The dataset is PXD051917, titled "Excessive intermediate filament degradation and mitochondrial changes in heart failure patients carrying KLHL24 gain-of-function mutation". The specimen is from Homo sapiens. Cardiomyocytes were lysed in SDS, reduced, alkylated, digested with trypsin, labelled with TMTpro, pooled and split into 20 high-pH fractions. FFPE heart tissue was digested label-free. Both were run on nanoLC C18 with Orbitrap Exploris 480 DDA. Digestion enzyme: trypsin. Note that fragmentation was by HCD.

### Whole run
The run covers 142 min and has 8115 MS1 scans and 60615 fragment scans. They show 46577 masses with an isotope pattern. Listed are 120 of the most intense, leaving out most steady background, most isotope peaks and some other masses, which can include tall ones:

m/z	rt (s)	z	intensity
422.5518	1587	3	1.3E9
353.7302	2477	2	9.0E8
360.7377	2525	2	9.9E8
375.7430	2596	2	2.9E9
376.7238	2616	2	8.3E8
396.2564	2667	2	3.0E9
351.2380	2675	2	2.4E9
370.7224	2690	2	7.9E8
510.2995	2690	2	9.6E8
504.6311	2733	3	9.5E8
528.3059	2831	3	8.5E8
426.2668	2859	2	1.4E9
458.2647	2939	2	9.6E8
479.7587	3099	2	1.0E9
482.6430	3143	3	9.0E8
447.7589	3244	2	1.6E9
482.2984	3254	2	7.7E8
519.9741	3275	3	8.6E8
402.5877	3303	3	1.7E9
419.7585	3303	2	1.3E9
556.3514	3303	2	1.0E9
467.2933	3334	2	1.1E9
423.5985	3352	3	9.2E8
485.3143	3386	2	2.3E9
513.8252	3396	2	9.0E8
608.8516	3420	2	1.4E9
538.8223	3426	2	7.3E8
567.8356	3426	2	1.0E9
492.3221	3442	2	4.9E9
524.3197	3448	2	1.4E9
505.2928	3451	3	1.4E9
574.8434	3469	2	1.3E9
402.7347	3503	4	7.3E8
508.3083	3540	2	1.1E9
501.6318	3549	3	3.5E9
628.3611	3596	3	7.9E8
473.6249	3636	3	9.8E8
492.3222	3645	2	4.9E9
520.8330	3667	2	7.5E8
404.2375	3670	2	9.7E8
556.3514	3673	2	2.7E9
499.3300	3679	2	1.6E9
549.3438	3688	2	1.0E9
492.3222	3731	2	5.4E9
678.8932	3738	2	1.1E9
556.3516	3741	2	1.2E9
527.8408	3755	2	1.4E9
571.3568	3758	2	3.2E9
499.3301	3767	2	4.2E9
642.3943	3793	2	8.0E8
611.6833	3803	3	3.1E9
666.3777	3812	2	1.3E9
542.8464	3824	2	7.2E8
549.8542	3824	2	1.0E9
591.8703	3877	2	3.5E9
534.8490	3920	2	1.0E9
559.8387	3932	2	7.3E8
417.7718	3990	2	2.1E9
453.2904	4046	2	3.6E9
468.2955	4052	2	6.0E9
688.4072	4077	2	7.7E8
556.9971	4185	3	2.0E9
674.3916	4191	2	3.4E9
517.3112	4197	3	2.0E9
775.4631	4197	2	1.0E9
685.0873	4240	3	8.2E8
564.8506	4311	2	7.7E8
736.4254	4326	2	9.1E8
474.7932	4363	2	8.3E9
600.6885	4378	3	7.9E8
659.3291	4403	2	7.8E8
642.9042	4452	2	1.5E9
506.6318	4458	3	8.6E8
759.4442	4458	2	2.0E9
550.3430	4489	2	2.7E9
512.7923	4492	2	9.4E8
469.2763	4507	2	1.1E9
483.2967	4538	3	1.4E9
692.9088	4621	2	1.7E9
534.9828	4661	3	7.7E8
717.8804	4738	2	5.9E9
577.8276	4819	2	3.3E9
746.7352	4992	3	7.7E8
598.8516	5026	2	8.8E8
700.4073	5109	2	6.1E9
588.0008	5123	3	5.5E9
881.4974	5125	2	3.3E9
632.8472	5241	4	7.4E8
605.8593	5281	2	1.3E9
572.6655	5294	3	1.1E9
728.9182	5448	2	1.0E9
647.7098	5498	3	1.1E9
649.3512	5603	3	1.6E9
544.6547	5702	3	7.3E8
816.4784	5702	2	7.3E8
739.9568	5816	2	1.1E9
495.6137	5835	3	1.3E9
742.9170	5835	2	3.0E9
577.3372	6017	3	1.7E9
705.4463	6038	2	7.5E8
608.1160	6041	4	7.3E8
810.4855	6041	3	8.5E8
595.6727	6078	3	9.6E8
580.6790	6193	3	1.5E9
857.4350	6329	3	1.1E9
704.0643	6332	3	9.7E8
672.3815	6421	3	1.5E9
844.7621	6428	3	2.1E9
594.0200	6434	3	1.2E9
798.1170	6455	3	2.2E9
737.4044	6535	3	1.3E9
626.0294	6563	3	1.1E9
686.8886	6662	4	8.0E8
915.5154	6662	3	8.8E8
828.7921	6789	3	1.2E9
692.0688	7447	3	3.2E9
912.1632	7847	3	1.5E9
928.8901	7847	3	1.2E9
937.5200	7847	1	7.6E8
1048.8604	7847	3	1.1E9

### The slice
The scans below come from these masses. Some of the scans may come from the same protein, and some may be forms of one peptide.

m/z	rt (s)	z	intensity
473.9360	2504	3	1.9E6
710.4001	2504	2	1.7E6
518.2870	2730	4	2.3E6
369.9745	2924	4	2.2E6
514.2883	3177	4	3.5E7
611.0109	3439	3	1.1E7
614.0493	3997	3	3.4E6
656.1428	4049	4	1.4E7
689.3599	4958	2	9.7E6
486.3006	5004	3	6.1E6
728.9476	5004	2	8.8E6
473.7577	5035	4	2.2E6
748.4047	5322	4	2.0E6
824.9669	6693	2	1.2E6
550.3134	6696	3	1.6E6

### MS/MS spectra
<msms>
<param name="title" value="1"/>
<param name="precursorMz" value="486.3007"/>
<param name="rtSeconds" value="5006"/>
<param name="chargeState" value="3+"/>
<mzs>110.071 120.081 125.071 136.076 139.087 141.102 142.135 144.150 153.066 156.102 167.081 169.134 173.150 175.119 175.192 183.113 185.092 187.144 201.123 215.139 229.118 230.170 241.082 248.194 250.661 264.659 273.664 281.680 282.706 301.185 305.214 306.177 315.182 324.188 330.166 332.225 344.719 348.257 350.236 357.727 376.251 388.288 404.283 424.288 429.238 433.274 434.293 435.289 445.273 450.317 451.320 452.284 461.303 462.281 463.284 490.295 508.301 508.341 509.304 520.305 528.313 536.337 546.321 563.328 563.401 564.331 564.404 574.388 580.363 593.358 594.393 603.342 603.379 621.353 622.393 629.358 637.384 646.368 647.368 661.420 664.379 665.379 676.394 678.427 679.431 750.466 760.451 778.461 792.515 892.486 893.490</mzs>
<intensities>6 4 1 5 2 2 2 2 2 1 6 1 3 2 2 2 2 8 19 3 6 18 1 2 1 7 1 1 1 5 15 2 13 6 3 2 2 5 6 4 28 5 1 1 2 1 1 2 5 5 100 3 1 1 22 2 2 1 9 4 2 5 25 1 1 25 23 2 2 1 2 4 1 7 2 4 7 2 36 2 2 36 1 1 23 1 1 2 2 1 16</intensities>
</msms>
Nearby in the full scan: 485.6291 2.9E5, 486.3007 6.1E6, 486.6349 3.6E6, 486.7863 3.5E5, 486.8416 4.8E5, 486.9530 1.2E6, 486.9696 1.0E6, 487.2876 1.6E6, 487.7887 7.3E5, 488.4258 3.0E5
Proposed peptides: {"(tmtpro)-ASTTLDIK(tmtpro)": 0.99}
From: Microtubule-associated protein 1B (MAP1B, P46821)
Assignments:
187.144	int. TL-CO
201.123	int. LD-CO
215.139	int. TL
229.118	int. LD
282.706	y2^2
305.214	intact tag
330.166	int. TLD
348.257	a1
376.251	b1
434.293	y1-NH3
435.289	a2
445.273	b2-H2O
451.320	y1
463.284	b2
536.337	a3
546.321	b3-H2O
564.331	b3
564.404	y2
637.384	a4
647.368	b4-H2O
661.420	y3-H2O
665.379	b4
679.431	y3
750.466	a5
760.451	b5-H2O
778.461	b5
792.515	y4
893.490	b6

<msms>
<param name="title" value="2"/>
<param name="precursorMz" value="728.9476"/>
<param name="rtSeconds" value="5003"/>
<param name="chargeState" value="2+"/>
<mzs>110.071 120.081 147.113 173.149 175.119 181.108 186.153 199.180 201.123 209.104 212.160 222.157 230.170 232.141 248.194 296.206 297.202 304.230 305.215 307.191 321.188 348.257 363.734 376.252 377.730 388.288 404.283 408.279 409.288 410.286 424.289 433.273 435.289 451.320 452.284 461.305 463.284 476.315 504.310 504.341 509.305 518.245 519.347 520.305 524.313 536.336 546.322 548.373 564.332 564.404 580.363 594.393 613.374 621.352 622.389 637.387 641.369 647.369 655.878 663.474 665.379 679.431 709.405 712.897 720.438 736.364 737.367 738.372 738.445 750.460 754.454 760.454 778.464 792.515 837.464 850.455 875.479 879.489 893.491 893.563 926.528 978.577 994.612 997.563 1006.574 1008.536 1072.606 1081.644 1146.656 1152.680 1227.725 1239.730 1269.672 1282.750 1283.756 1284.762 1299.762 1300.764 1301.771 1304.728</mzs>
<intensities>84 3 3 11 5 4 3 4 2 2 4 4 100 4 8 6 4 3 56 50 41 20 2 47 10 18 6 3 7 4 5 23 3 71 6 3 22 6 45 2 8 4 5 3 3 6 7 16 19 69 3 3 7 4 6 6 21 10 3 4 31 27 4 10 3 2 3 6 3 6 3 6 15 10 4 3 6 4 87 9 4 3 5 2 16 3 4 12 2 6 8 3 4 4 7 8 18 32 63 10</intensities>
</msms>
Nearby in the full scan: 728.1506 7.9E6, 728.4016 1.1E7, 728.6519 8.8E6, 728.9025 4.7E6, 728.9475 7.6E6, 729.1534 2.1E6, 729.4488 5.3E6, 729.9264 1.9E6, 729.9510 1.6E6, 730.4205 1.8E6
Same neutral mass as scan 1, at another charge and at about the same time. The peaks in common include scan 1's b3, b4, b5, b6, y1, y2, y3 and y4.
Proposed peptides: {"(tmtpro)-ASTTLDIK(tmtpro)": 0.99}
From: Microtubule-associated protein 1B (MAP1B, P46821)
Assignments:
305.215	intact tag
348.257	a1
376.252	b1
435.289	a2
451.320	y1
463.284	b2
536.336	a3
546.322	b3-H2O
564.332	b3
564.404	y2
637.387	a4
647.369	b4-H2O
665.379	b4
679.431	y3
720.438	p-NH3^2
760.454	b5-H2O
778.464	b5
792.515	y4
875.479	b6-H2O
893.491	b6
893.563	y5
978.577	a7
994.612	y6
1006.574	b7
1081.644	y7
Likely co-fragmented peptide: (tmtpro)-FGIQEEK(tmtpro), 2+, precursor 729.93. Ions: b2 509.305, y2 580.363, b3 622.389, y3 709.405, y4 837.464, b5 879.489, b6 1008.536

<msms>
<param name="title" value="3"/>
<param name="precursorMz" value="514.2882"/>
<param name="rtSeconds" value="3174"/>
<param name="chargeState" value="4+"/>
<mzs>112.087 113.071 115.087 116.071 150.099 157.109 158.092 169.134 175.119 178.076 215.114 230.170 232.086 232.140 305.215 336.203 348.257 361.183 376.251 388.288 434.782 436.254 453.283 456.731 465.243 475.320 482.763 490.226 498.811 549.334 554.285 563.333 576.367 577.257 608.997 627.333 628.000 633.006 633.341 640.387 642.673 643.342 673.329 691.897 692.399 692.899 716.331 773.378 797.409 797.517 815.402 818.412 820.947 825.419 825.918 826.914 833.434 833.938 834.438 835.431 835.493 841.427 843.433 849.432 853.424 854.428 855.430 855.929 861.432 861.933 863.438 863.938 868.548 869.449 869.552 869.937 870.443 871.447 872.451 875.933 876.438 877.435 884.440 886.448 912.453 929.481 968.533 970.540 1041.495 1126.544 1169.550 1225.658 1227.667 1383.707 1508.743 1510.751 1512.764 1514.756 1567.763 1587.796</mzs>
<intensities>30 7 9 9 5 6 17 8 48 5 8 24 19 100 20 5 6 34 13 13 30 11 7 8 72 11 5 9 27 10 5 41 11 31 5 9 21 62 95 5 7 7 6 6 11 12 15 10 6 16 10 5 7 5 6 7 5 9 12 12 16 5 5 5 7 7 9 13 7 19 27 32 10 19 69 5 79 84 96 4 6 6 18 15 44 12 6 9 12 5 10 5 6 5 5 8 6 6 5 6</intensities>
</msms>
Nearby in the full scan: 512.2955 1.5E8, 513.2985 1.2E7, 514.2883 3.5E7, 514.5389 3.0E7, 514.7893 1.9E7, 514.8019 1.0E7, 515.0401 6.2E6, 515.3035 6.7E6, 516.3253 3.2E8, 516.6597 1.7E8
Proposed peptides: {"(tmtpro)-MK(tmtpro)QEPVRSEEGR": 0.99}
From: Rho-related GTP-binding protein RhoC (RHOC, P08134)
Assignments:
112.087	imm R-NH3
157.109	y1-H2O
158.092	y1-NH3
175.119	y1
215.114	y2-NH3
232.140	y2
305.215	intact tag
361.183	y3
434.782	b2^2
436.254	b1
456.731	y8-NH3^2
465.243	y8^2
490.226	y4
498.811	b3^2
563.333	b4^2
577.257	y5
716.331	y6-NH3
815.402	y7-NH3
912.453	y8-NH3
929.481	y8
1041.495	y9-NH3
1169.550	y10-NH3

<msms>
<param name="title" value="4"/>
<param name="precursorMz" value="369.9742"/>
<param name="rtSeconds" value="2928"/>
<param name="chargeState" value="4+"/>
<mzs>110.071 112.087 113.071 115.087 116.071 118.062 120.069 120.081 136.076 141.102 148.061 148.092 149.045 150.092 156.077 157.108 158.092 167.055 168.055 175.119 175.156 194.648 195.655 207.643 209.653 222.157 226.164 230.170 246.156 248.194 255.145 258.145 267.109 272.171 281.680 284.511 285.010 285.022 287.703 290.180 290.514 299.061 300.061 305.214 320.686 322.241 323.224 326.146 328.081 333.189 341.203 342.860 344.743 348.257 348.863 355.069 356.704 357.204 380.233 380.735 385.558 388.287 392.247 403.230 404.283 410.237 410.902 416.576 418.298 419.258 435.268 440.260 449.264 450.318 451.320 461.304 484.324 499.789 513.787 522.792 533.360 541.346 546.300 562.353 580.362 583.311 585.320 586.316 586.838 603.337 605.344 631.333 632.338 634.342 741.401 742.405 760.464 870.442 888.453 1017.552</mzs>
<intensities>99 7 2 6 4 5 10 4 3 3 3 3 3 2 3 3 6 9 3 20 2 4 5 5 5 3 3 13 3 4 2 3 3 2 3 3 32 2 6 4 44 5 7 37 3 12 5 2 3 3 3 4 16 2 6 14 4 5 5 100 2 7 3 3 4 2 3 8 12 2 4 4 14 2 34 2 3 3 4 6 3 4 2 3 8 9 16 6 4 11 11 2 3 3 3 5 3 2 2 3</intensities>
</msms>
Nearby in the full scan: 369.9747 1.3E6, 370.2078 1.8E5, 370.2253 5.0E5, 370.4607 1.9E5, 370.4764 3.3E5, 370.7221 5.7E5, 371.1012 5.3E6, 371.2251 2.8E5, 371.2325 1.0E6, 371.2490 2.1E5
Proposed peptides: {"(tmtpro)-IRADHEK(tmtpro)": 0.85}
From: Mannosyl-oligosaccharide 1,2-alpha-mannosidase IB (MAN1A2, O60476)
Assignments:
110.071	imm H
112.087	imm R-NH3
226.164	y1^2
281.680	y2-H2O^2
287.703	b2^2
305.214	intact tag
323.224	b3^2
342.860	b6^3
380.735	b4^2
418.298	b1
440.260	b5-H2O^2
449.264	b5^2
451.320	y1
513.787	b6^2
562.353	y2-H2O
580.362	y2
760.464	b4

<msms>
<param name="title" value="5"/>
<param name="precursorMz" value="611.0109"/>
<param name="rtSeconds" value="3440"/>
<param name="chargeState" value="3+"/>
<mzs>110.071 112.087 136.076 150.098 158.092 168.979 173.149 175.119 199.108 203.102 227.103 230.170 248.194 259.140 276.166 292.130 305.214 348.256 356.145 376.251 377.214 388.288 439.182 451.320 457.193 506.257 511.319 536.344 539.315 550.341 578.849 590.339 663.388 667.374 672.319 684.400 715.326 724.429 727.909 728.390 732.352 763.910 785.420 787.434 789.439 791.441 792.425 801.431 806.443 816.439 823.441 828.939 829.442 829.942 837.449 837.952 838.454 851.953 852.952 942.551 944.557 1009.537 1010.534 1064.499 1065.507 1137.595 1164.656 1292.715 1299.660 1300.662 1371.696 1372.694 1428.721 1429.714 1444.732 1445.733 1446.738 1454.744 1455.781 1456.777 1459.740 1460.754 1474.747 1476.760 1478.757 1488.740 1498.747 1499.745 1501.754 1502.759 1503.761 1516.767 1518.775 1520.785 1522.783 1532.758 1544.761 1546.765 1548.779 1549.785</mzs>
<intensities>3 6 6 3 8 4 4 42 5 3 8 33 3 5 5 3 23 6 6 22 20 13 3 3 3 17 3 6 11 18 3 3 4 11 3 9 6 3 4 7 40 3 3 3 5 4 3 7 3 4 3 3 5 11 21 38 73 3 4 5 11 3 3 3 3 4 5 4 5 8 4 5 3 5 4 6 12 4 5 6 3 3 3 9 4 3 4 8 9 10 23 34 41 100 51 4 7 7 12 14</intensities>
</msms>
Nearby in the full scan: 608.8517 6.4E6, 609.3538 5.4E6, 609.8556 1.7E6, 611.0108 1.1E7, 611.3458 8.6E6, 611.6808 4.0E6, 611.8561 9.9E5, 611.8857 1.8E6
Proposed peptides: {"(tmtpro)-AYQK(tmtpro)PEETTR": 0.99}
From: Microtubule-associated protein 1B (MAP1B, P46821)
Assignments:
112.087	imm R-NH3
136.076	imm Y
158.092	y1-NH3
175.119	y1
259.140	y2-NH3
276.166	y2
305.214	intact tag
348.256	a1
356.145	int. PEE
376.251	b1
377.214	y3
457.193	int. PEET
506.257	y4
511.319	a2
539.315	b2
550.341	b4^2
663.388	b6^2
667.374	b3
715.326	y6-NH3
724.429	int. YQK(tmtpro)
727.909	b7^2
728.390	y9^2
732.352	y6
1164.656	y7
1292.715	y8
1455.781	y9
1456.777	y9+i

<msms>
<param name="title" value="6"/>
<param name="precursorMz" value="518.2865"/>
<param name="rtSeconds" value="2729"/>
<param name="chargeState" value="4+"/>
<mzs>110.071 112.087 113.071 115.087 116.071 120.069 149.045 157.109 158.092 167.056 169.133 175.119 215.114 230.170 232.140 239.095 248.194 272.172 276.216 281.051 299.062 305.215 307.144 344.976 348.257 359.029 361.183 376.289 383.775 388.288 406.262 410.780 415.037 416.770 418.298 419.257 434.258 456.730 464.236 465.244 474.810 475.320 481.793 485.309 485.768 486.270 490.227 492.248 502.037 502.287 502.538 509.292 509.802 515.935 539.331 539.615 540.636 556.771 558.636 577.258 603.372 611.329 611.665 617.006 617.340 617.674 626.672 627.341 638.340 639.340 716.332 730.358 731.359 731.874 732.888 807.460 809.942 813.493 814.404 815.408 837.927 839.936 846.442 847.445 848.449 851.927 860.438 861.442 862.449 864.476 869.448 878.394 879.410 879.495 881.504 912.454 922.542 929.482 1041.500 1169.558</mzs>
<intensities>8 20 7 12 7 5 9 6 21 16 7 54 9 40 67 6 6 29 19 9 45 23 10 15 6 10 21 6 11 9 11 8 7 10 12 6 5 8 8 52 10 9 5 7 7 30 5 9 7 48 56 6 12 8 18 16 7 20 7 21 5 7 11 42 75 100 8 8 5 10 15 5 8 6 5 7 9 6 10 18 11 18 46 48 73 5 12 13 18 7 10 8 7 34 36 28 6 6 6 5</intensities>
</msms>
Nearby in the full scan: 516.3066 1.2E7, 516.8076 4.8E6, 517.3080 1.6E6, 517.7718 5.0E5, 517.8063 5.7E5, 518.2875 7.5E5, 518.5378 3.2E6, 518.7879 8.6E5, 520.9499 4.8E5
Against scan 3, this peptide measures about 15.99 Da heavier. Recurring here: that scan's y1, y2, y3, y4, y5, y8 and y8^2.
Proposed peptides: {"(tmtpro)-M(ox)K(tmtpro)QEPVRSEEGR": 0.99}
From: Rho-related GTP-binding protein RhoC (RHOC, P08134)
Assignments:
112.087	imm R-NH3
157.109	y1-H2O
158.092	y1-NH3
175.119	y1
215.114	y2-NH3
232.140	y2
305.215	intact tag
361.183	y3
456.730	y8-NH3^2
465.244	y8^2
490.227	y4
502.287	p-CH4SO^4
502.538	p-CH4SO^4+i
577.258	y5
716.332	y6-NH3
809.942	y11^2
815.408	y7-NH3
912.454	y8-NH3
929.482	y8
1041.500	y9-NH3
1169.558	y10-NH3

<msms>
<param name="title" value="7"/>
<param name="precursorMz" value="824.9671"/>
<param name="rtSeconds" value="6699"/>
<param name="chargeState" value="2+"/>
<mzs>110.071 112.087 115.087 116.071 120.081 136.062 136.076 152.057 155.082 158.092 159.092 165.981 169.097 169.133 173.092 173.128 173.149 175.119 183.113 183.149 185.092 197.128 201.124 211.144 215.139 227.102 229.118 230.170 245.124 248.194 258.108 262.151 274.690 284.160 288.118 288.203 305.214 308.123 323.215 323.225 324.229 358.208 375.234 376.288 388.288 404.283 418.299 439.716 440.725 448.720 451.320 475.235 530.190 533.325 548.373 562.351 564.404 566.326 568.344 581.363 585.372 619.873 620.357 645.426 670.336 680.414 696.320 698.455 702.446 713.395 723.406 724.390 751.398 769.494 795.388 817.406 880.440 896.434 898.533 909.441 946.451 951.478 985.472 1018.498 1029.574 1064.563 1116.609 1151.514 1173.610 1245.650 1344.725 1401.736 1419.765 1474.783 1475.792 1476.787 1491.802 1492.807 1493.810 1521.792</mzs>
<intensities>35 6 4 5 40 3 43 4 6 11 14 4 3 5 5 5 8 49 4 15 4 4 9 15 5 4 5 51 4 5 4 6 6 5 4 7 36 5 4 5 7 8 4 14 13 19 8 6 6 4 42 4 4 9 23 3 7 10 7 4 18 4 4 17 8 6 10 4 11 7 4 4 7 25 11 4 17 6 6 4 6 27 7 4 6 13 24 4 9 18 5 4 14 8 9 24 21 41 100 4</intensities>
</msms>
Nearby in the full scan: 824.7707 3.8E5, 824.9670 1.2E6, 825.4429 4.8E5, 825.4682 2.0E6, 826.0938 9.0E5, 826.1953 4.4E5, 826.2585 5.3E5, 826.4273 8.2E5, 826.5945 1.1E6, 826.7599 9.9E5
Proposed peptides: {"(tmtpro)-VESMEALPILSR": 0.99}
From: Calmodulin-regulated spectrin-associated protein 1 (CAMSAP1, Q5T5Y3)
Assignments:
112.087	imm R-NH3
158.092	y1-NH3
175.119	y1
245.124	y2-NH3
262.151	y2
305.214	intact tag
324.229	int. LPI
358.208	y3-NH3
375.234	y3
376.288	a1
404.283	b1
533.325	b2
568.344	y5-NH3
585.372	y5
620.357	b3
698.455	y6
723.406	a4
751.398	b4
769.494	y7
880.440	b5
898.533	y8
951.478	b6
1029.574	y9
1064.563	b7
1116.609	y10
1245.650	y11

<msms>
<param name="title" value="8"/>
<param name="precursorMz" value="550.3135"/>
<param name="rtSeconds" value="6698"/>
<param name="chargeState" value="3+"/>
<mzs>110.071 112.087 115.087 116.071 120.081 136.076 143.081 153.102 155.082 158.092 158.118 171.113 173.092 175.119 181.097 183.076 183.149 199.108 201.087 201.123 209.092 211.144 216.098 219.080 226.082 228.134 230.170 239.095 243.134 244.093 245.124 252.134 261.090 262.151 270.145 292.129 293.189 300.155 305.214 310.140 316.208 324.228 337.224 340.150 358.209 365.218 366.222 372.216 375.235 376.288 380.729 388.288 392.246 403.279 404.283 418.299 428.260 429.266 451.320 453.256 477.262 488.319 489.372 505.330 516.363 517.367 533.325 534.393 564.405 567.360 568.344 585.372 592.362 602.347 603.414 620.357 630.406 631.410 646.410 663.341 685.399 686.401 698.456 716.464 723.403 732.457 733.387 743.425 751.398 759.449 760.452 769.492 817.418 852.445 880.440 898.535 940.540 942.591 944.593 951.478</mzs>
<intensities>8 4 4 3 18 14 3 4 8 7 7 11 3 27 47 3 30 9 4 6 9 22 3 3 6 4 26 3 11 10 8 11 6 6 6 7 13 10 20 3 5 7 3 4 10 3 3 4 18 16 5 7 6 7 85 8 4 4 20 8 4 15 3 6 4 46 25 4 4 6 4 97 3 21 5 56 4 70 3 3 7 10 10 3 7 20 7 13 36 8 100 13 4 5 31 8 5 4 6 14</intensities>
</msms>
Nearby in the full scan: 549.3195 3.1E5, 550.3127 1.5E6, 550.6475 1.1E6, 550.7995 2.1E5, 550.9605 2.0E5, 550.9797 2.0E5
The same neutral mass as scan 7, in a different charge state and at about the same time. Recurring here: that scan's b6, y1, y2, y3, y5, y6, y7 and y8.
Proposed peptides: {"(tmtpro)-VESMEALPILSR": 0.99}
From: Calmodulin-regulated spectrin-associated protein 1 (CAMSAP1, Q5T5Y3)
Assignments:
112.087	imm R-NH3
158.092	y1-NH3
173.092	int. EA-CO
175.119	y1
183.076	int. EA-H2O
183.149	int. LP-CO
201.087	int. EA
201.123	int. LS
211.144	int. LP
219.080	int. SM
245.124	y2-NH3
261.090	int. ME
262.151	y2
293.189	y5^2
305.214	intact tag
324.228	int. LPI
358.209	y3-NH3
375.235	y3
376.288	a1
404.283	b1
488.319	y4
505.330	a2
533.325	b2
567.360	y5-H2O
568.344	y5-NH3
585.372	y5
592.362	a3
602.347	b3-H2O
620.357	b3
698.456	y6
723.403	a4
733.387	b4-H2O
751.398	b4
769.492	y7
852.445	a5
880.440	b5
898.535	y8
951.478	b6

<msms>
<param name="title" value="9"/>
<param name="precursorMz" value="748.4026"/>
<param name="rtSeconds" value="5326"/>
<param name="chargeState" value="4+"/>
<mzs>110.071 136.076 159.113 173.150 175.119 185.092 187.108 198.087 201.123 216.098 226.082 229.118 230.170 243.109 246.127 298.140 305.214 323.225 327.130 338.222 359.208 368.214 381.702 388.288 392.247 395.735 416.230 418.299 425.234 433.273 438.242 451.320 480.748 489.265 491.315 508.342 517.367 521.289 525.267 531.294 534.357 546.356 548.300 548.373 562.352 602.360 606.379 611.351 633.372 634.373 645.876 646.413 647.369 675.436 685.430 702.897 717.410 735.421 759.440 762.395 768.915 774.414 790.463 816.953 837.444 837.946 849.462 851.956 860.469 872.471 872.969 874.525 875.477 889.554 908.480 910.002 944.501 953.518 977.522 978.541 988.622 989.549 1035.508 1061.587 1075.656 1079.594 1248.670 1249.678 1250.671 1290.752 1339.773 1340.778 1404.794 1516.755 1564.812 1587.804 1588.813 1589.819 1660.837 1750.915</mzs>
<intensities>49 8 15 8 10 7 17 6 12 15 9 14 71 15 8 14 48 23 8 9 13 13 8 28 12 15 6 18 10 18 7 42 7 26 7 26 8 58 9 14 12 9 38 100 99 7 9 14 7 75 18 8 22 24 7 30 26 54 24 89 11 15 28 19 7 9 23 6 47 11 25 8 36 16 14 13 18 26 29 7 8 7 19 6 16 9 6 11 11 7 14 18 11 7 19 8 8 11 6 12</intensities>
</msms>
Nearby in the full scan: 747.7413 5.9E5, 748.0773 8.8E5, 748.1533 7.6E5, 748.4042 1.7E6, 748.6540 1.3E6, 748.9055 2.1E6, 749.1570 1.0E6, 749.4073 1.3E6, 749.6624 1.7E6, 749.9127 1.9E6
Proposed peptides: {"(tmtpro)-QDVDLC(cam)LVSSC(cam)EYK(tmtpro)HPK(tmtpro)": 0.99}
From: Microtubule-associated protein 1B (MAP1B, P46821)
Assignments:
110.071	imm H
136.076	imm Y
305.214	intact tag
433.273	b1
451.320	y1
548.300	b2
548.373	y2
647.369	b3
685.430	y3
762.395	b4
872.471	y9^2
875.477	b5
978.541	y11^2
1035.508	b6

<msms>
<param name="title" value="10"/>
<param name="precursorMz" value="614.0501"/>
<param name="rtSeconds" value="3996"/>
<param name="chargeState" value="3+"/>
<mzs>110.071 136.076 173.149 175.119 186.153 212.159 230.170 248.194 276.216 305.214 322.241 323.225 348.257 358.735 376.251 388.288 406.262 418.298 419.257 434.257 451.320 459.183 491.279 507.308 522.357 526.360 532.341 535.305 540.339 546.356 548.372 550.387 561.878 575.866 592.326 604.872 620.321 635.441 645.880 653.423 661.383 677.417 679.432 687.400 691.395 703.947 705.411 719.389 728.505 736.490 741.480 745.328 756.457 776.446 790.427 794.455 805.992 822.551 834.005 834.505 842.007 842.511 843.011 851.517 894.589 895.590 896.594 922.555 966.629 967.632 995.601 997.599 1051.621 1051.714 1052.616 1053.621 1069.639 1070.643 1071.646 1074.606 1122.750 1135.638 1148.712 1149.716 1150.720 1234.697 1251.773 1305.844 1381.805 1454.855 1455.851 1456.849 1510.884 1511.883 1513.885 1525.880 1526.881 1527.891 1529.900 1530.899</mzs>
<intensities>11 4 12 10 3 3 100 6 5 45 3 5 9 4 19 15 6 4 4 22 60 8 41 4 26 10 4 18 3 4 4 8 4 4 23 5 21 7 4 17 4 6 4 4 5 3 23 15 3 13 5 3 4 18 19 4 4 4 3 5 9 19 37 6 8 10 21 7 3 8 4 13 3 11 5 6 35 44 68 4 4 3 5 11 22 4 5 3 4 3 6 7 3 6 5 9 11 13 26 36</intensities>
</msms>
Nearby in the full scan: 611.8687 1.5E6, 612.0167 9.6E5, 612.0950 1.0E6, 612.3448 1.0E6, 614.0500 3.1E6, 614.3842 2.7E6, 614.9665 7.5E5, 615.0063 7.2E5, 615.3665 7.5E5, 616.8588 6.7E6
Proposed peptides: {"(tmtpro)-ETPPK(tmtpro)EVK(tmtpro)": 0.90}
From: Microtubule-associated protein 1B (MAP1B, P46821)
Assignments:
305.214	intact tag
406.262	a1
434.257	b1
451.320	y1
507.308	a2
535.305	b2
550.387	y2
645.880	b6^2
653.423	y6^2
679.432	y3
703.947	y7^2
1305.844	y6

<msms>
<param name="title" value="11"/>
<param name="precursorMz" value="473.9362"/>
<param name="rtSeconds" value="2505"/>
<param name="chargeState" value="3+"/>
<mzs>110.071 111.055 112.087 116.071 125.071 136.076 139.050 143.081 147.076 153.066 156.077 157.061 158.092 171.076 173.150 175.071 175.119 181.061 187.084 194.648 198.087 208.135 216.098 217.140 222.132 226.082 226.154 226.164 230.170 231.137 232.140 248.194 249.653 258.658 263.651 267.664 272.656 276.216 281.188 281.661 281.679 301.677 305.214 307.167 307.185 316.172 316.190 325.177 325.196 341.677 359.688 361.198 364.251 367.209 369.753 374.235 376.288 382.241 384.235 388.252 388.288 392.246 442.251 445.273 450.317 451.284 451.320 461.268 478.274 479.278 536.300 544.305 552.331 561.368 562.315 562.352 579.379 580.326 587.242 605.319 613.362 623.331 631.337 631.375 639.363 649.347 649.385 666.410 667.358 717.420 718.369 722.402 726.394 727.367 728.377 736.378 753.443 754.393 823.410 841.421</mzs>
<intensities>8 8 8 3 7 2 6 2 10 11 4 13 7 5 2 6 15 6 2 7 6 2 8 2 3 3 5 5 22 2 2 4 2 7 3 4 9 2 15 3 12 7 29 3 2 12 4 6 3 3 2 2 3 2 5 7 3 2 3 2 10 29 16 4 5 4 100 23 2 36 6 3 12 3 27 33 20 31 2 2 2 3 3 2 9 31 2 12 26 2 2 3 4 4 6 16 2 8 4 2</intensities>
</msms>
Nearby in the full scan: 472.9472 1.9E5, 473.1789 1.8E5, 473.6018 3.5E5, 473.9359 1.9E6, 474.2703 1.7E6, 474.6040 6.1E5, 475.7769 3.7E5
Proposed peptides: {"(tmtpro)-SSTSSSQK(tmtpro)": 0.99}
From: Calmodulin-regulated spectrin-associated protein 1 (CAMSAP1, Q5T5Y3)
Assignments:
147.076	int. SS-CO
157.061	int. SS-H2O
175.071	int. SS
198.087	int. SQ-H2O
216.098	int. SQ
226.164	y1^2
281.679	y2-NH3^2
305.214	intact tag
325.196	y3-NH3^2
364.251	a1
392.246	b1
451.284	a2
451.320	y1
461.268	b2-H2O
479.278	b2
552.331	a3
561.368	y2-H2O
562.315	b3-H2O
562.352	y2-NH3
579.379	y2
580.326	b3
639.363	a4
649.347	b4-H2O
649.385	y3-NH3
666.410	y3
667.358	b4
726.394	a5
736.378	b5-H2O
753.443	y4
754.393	b5
823.410	b6-H2O
841.421	b6

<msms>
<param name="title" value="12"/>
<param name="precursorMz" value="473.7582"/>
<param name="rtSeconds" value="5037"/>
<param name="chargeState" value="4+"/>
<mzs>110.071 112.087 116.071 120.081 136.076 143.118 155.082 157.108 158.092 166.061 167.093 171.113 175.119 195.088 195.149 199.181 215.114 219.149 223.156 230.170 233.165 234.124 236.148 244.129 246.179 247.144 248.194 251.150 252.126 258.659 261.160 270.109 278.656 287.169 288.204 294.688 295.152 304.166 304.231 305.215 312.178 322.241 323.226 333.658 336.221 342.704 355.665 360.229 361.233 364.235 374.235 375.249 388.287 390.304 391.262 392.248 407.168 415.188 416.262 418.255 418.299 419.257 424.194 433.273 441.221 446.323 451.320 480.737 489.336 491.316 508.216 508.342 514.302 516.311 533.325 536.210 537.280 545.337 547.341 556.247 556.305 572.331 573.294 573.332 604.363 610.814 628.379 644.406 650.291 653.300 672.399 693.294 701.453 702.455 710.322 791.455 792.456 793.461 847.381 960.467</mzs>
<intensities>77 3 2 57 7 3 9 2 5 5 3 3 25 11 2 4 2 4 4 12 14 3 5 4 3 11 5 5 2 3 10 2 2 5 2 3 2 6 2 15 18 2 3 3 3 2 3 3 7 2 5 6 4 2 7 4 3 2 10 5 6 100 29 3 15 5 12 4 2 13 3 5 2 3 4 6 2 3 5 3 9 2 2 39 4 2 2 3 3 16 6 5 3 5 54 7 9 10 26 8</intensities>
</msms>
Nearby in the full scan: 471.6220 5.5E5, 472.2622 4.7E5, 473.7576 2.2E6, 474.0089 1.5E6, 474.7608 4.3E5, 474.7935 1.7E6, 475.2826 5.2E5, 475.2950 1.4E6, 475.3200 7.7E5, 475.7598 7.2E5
Proposed peptides: {"(tmtpro)-NPGVFLIHGPDEHR": 0.99}
From: Mannosyl-oligosaccharide 1,2-alpha-mannosidase IB (MAN1A2, O60476)
Assignments:
110.071	imm H
112.087	imm R-NH3
120.081	imm F
155.082	int. PG
157.108	y1-H2O
158.092	y1-NH3
167.093	int. HG-CO
175.119	y1
195.088	int. HG
219.149	int. VF-CO
223.156	int. IH-CO
233.165	int. FL-CO
247.144	int. VF
251.150	int. IH
261.160	int. FL
270.109	int. GPD
295.152	y2-NH3
304.166	int. GVF
305.215	intact tag
312.178	y2
355.665	y6^2
360.229	int. VFL
364.235	int. LIH
391.262	a1
407.168	int. HGPD
415.188	y7-H2O^2
419.257	b1
424.194	y7^2
441.221	y3
480.737	y8^2
514.302	int. PGVFL
516.311	b2
537.280	y9^2
545.337	a3
556.247	y4
556.305	b3-NH3
573.332	b3
610.814	y10^2
644.406	a4
653.300	y5
672.399	b4
693.294	y6-NH3
710.322	y6
847.381	y7
960.467	y8

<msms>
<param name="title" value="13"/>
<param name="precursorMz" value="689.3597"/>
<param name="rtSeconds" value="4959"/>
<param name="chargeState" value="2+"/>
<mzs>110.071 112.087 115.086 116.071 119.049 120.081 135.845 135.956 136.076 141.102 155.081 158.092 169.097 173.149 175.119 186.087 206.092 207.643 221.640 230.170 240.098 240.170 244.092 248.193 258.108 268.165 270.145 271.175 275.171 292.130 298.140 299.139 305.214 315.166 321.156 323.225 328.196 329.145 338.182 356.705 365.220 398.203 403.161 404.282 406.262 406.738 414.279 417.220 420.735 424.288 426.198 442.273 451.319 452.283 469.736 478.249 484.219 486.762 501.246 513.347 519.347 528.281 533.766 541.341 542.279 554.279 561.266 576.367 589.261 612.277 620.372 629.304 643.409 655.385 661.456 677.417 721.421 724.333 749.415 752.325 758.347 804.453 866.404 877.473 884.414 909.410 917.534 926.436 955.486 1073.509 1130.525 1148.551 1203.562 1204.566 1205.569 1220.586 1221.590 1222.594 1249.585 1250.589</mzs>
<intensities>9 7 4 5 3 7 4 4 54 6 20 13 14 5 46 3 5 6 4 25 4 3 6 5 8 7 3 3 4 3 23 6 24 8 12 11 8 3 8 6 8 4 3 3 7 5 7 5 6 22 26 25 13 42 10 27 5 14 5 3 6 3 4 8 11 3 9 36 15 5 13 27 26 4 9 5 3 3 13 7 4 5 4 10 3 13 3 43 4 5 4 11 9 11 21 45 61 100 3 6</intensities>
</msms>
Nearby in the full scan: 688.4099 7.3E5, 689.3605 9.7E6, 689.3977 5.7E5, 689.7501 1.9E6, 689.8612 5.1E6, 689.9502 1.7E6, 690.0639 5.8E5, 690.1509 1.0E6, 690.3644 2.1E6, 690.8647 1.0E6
Proposed peptides: {"(tmtpro)-FPAEQYYR": 0.99}
From: Translin (TSN, Q15631)
Assignments:
112.087	imm R-NH3
120.081	imm F
136.076	imm Y
158.092	y1-NH3
175.119	y1
298.140	int. PAE
305.214	intact tag
321.156	y2-NH3
329.145	int. AEQ
338.182	y2
424.288	a1
426.198	int. PAEQ
452.283	b1
484.219	y3-NH3
501.246	y3
589.261	int. PAEQY
612.277	y4-NH3
620.372	b3
629.304	y4
721.421	a4
749.415	b4
752.325	int. PAEQYY
758.347	y5
877.473	b5
909.410	y7-NH3
926.436	y7

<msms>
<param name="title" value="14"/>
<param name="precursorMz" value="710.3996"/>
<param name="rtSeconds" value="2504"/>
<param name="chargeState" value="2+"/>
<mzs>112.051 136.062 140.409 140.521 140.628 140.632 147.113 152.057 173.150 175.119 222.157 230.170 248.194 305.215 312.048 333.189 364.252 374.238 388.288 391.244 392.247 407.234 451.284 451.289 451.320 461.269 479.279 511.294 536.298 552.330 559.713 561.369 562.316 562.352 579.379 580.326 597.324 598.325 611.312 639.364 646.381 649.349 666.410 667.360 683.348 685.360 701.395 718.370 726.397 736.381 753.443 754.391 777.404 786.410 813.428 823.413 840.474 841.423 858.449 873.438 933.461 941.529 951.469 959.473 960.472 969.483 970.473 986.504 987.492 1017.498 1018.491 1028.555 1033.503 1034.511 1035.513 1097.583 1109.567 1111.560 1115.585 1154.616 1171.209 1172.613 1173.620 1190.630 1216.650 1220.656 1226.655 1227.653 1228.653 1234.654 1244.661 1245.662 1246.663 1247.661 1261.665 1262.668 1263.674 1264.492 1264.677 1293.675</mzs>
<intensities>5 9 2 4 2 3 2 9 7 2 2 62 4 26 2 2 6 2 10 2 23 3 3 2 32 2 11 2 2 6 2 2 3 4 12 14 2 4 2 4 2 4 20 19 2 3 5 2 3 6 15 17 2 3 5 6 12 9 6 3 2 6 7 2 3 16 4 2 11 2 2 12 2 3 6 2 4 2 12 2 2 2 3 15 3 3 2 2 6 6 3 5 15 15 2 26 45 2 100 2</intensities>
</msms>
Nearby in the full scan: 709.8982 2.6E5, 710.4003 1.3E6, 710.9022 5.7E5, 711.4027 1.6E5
Same neutral mass as scan 11, in a different charge state and at about the same time. The peaks in common include that scan's b3, b4, b5, b6, y1, y2, y3 and y4.
Proposed peptides: {"(tmtpro)-SSTSSSQK(tmtpro)": 0.99}
From: Calmodulin-regulated spectrin-associated protein 1 (CAMSAP1, Q5T5Y3)
Assignments:
305.215	intact tag
364.252	a1
392.247	b1
451.284	a2
451.320	y1
461.269	b2-H2O
479.279	b2
552.330	a3
561.369	y2-H2O
562.316	b3-H2O
562.352	y2-NH3
579.379	y2
580.326	b3
639.364	a4
649.349	b4-H2O
666.410	y3
667.360	b4
701.395	p-H2O^2
726.397	a5
736.381	b5-H2O
753.443	y4
754.391	b5
813.428	a6
823.413	b6-H2O
840.474	y5
841.423	b6
941.529	y6
951.469	b7-H2O
969.483	b7
1028.555	y7

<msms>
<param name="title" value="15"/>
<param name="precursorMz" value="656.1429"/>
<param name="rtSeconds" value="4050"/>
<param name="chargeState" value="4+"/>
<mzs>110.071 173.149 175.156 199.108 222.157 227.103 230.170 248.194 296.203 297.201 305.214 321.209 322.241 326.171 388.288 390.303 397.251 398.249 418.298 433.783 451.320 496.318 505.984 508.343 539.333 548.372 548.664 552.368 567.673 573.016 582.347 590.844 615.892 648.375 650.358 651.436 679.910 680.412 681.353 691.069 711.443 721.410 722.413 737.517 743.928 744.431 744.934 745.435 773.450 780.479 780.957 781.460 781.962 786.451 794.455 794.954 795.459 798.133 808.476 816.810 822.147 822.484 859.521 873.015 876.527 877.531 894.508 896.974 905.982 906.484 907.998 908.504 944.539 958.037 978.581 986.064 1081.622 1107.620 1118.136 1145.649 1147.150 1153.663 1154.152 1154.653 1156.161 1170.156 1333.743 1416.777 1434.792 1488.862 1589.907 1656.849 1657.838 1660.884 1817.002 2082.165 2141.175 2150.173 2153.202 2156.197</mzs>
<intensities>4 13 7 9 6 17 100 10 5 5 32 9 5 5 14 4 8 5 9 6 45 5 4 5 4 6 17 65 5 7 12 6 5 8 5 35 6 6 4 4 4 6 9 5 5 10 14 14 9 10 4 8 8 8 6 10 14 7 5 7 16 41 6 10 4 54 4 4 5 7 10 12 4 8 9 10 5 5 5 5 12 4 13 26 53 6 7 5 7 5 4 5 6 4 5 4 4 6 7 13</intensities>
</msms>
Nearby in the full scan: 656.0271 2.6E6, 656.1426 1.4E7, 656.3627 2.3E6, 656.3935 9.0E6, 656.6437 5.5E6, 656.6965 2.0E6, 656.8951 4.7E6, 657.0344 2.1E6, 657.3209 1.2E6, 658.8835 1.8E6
Proposed peptides: {"(tmtpro)-K(tmtpro)ESK(tmtpro)EETPEVTK(tmtpro)": 0.99}
From: Microtubule-associated protein 1B (MAP1B, P46821)
Assignments:
305.214	intact tag
326.171	int. PEV
433.783	b2^2
451.320	y1
548.664	b6^3
552.368	y2
582.347	b7^3
651.436	y3
737.517	b1
780.479	y4
859.521	y5-H2O
873.015	b7^2
877.531	y5
978.581	y6
986.064	b9^2
1107.620	y7

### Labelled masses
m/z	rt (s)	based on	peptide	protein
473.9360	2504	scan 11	(tmtpro)-SSTSSSQK(tmtpro)	CAMSAP1
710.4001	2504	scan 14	(tmtpro)-SSTSSSQK(tmtpro)	CAMSAP1
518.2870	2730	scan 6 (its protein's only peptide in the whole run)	(tmtpro)-M(ox)K(tmtpro)QEPVRSEEGR	RHOC (rests on one peptide)
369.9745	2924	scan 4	(tmtpro)-IRADHEK(tmtpro)	MAN1A2
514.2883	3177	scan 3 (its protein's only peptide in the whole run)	(tmtpro)-MK(tmtpro)QEPVRSEEGR	RHOC (rests on one peptide)
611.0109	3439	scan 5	(tmtpro)-AYQK(tmtpro)PEETTR	MAP1B
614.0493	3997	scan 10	(tmtpro)-ETPPK(tmtpro)EVK(tmtpro)	MAP1B
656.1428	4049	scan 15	(tmtpro)-K(tmtpro)ESK(tmtpro)EETPEVTK(tmtpro)	MAP1B
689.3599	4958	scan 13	(tmtpro)-FPAEQYYR	TSN
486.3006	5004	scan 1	(tmtpro)-ASTTLDIK(tmtpro)	MAP1B
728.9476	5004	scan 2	(tmtpro)-ASTTLDIK(tmtpro)	MAP1B
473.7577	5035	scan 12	(tmtpro)-NPGVFLIHGPDEHR	MAN1A2
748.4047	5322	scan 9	(tmtpro)-QDVDLC(cam)LVSSC(cam)EYK(tmtpro)HPK(tmtpro)	MAP1B
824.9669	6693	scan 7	(tmtpro)-VESMEALPILSR	CAMSAP1
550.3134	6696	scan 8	(tmtpro)-VESMEALPILSR	CAMSAP1

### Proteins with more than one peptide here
- Scans 1, 2, 5, 9, 10 and 15: 5 peptides of Microtubule-associated protein 1B (MAP1B, P46821). These scans cover residues 559-570, 703-710, 1233-1240, 1871-1880 and 2078-2094 of its 2468 residues.
- Scans 4 and 12: 2 peptides of Mannosyl-oligosaccharide 1,2-alpha-mannosidase IB (MAN1A2, O60476). These scans cover residues 86-99 and 111-117 of its 641 residues.
- Scans 7, 8, 11 and 14: 2 peptides of Calmodulin-regulated spectrin-associated protein 1 (CAMSAP1, Q5T5Y3). These scans cover residues 832-839 and 1425-1436 of its 1602 residues.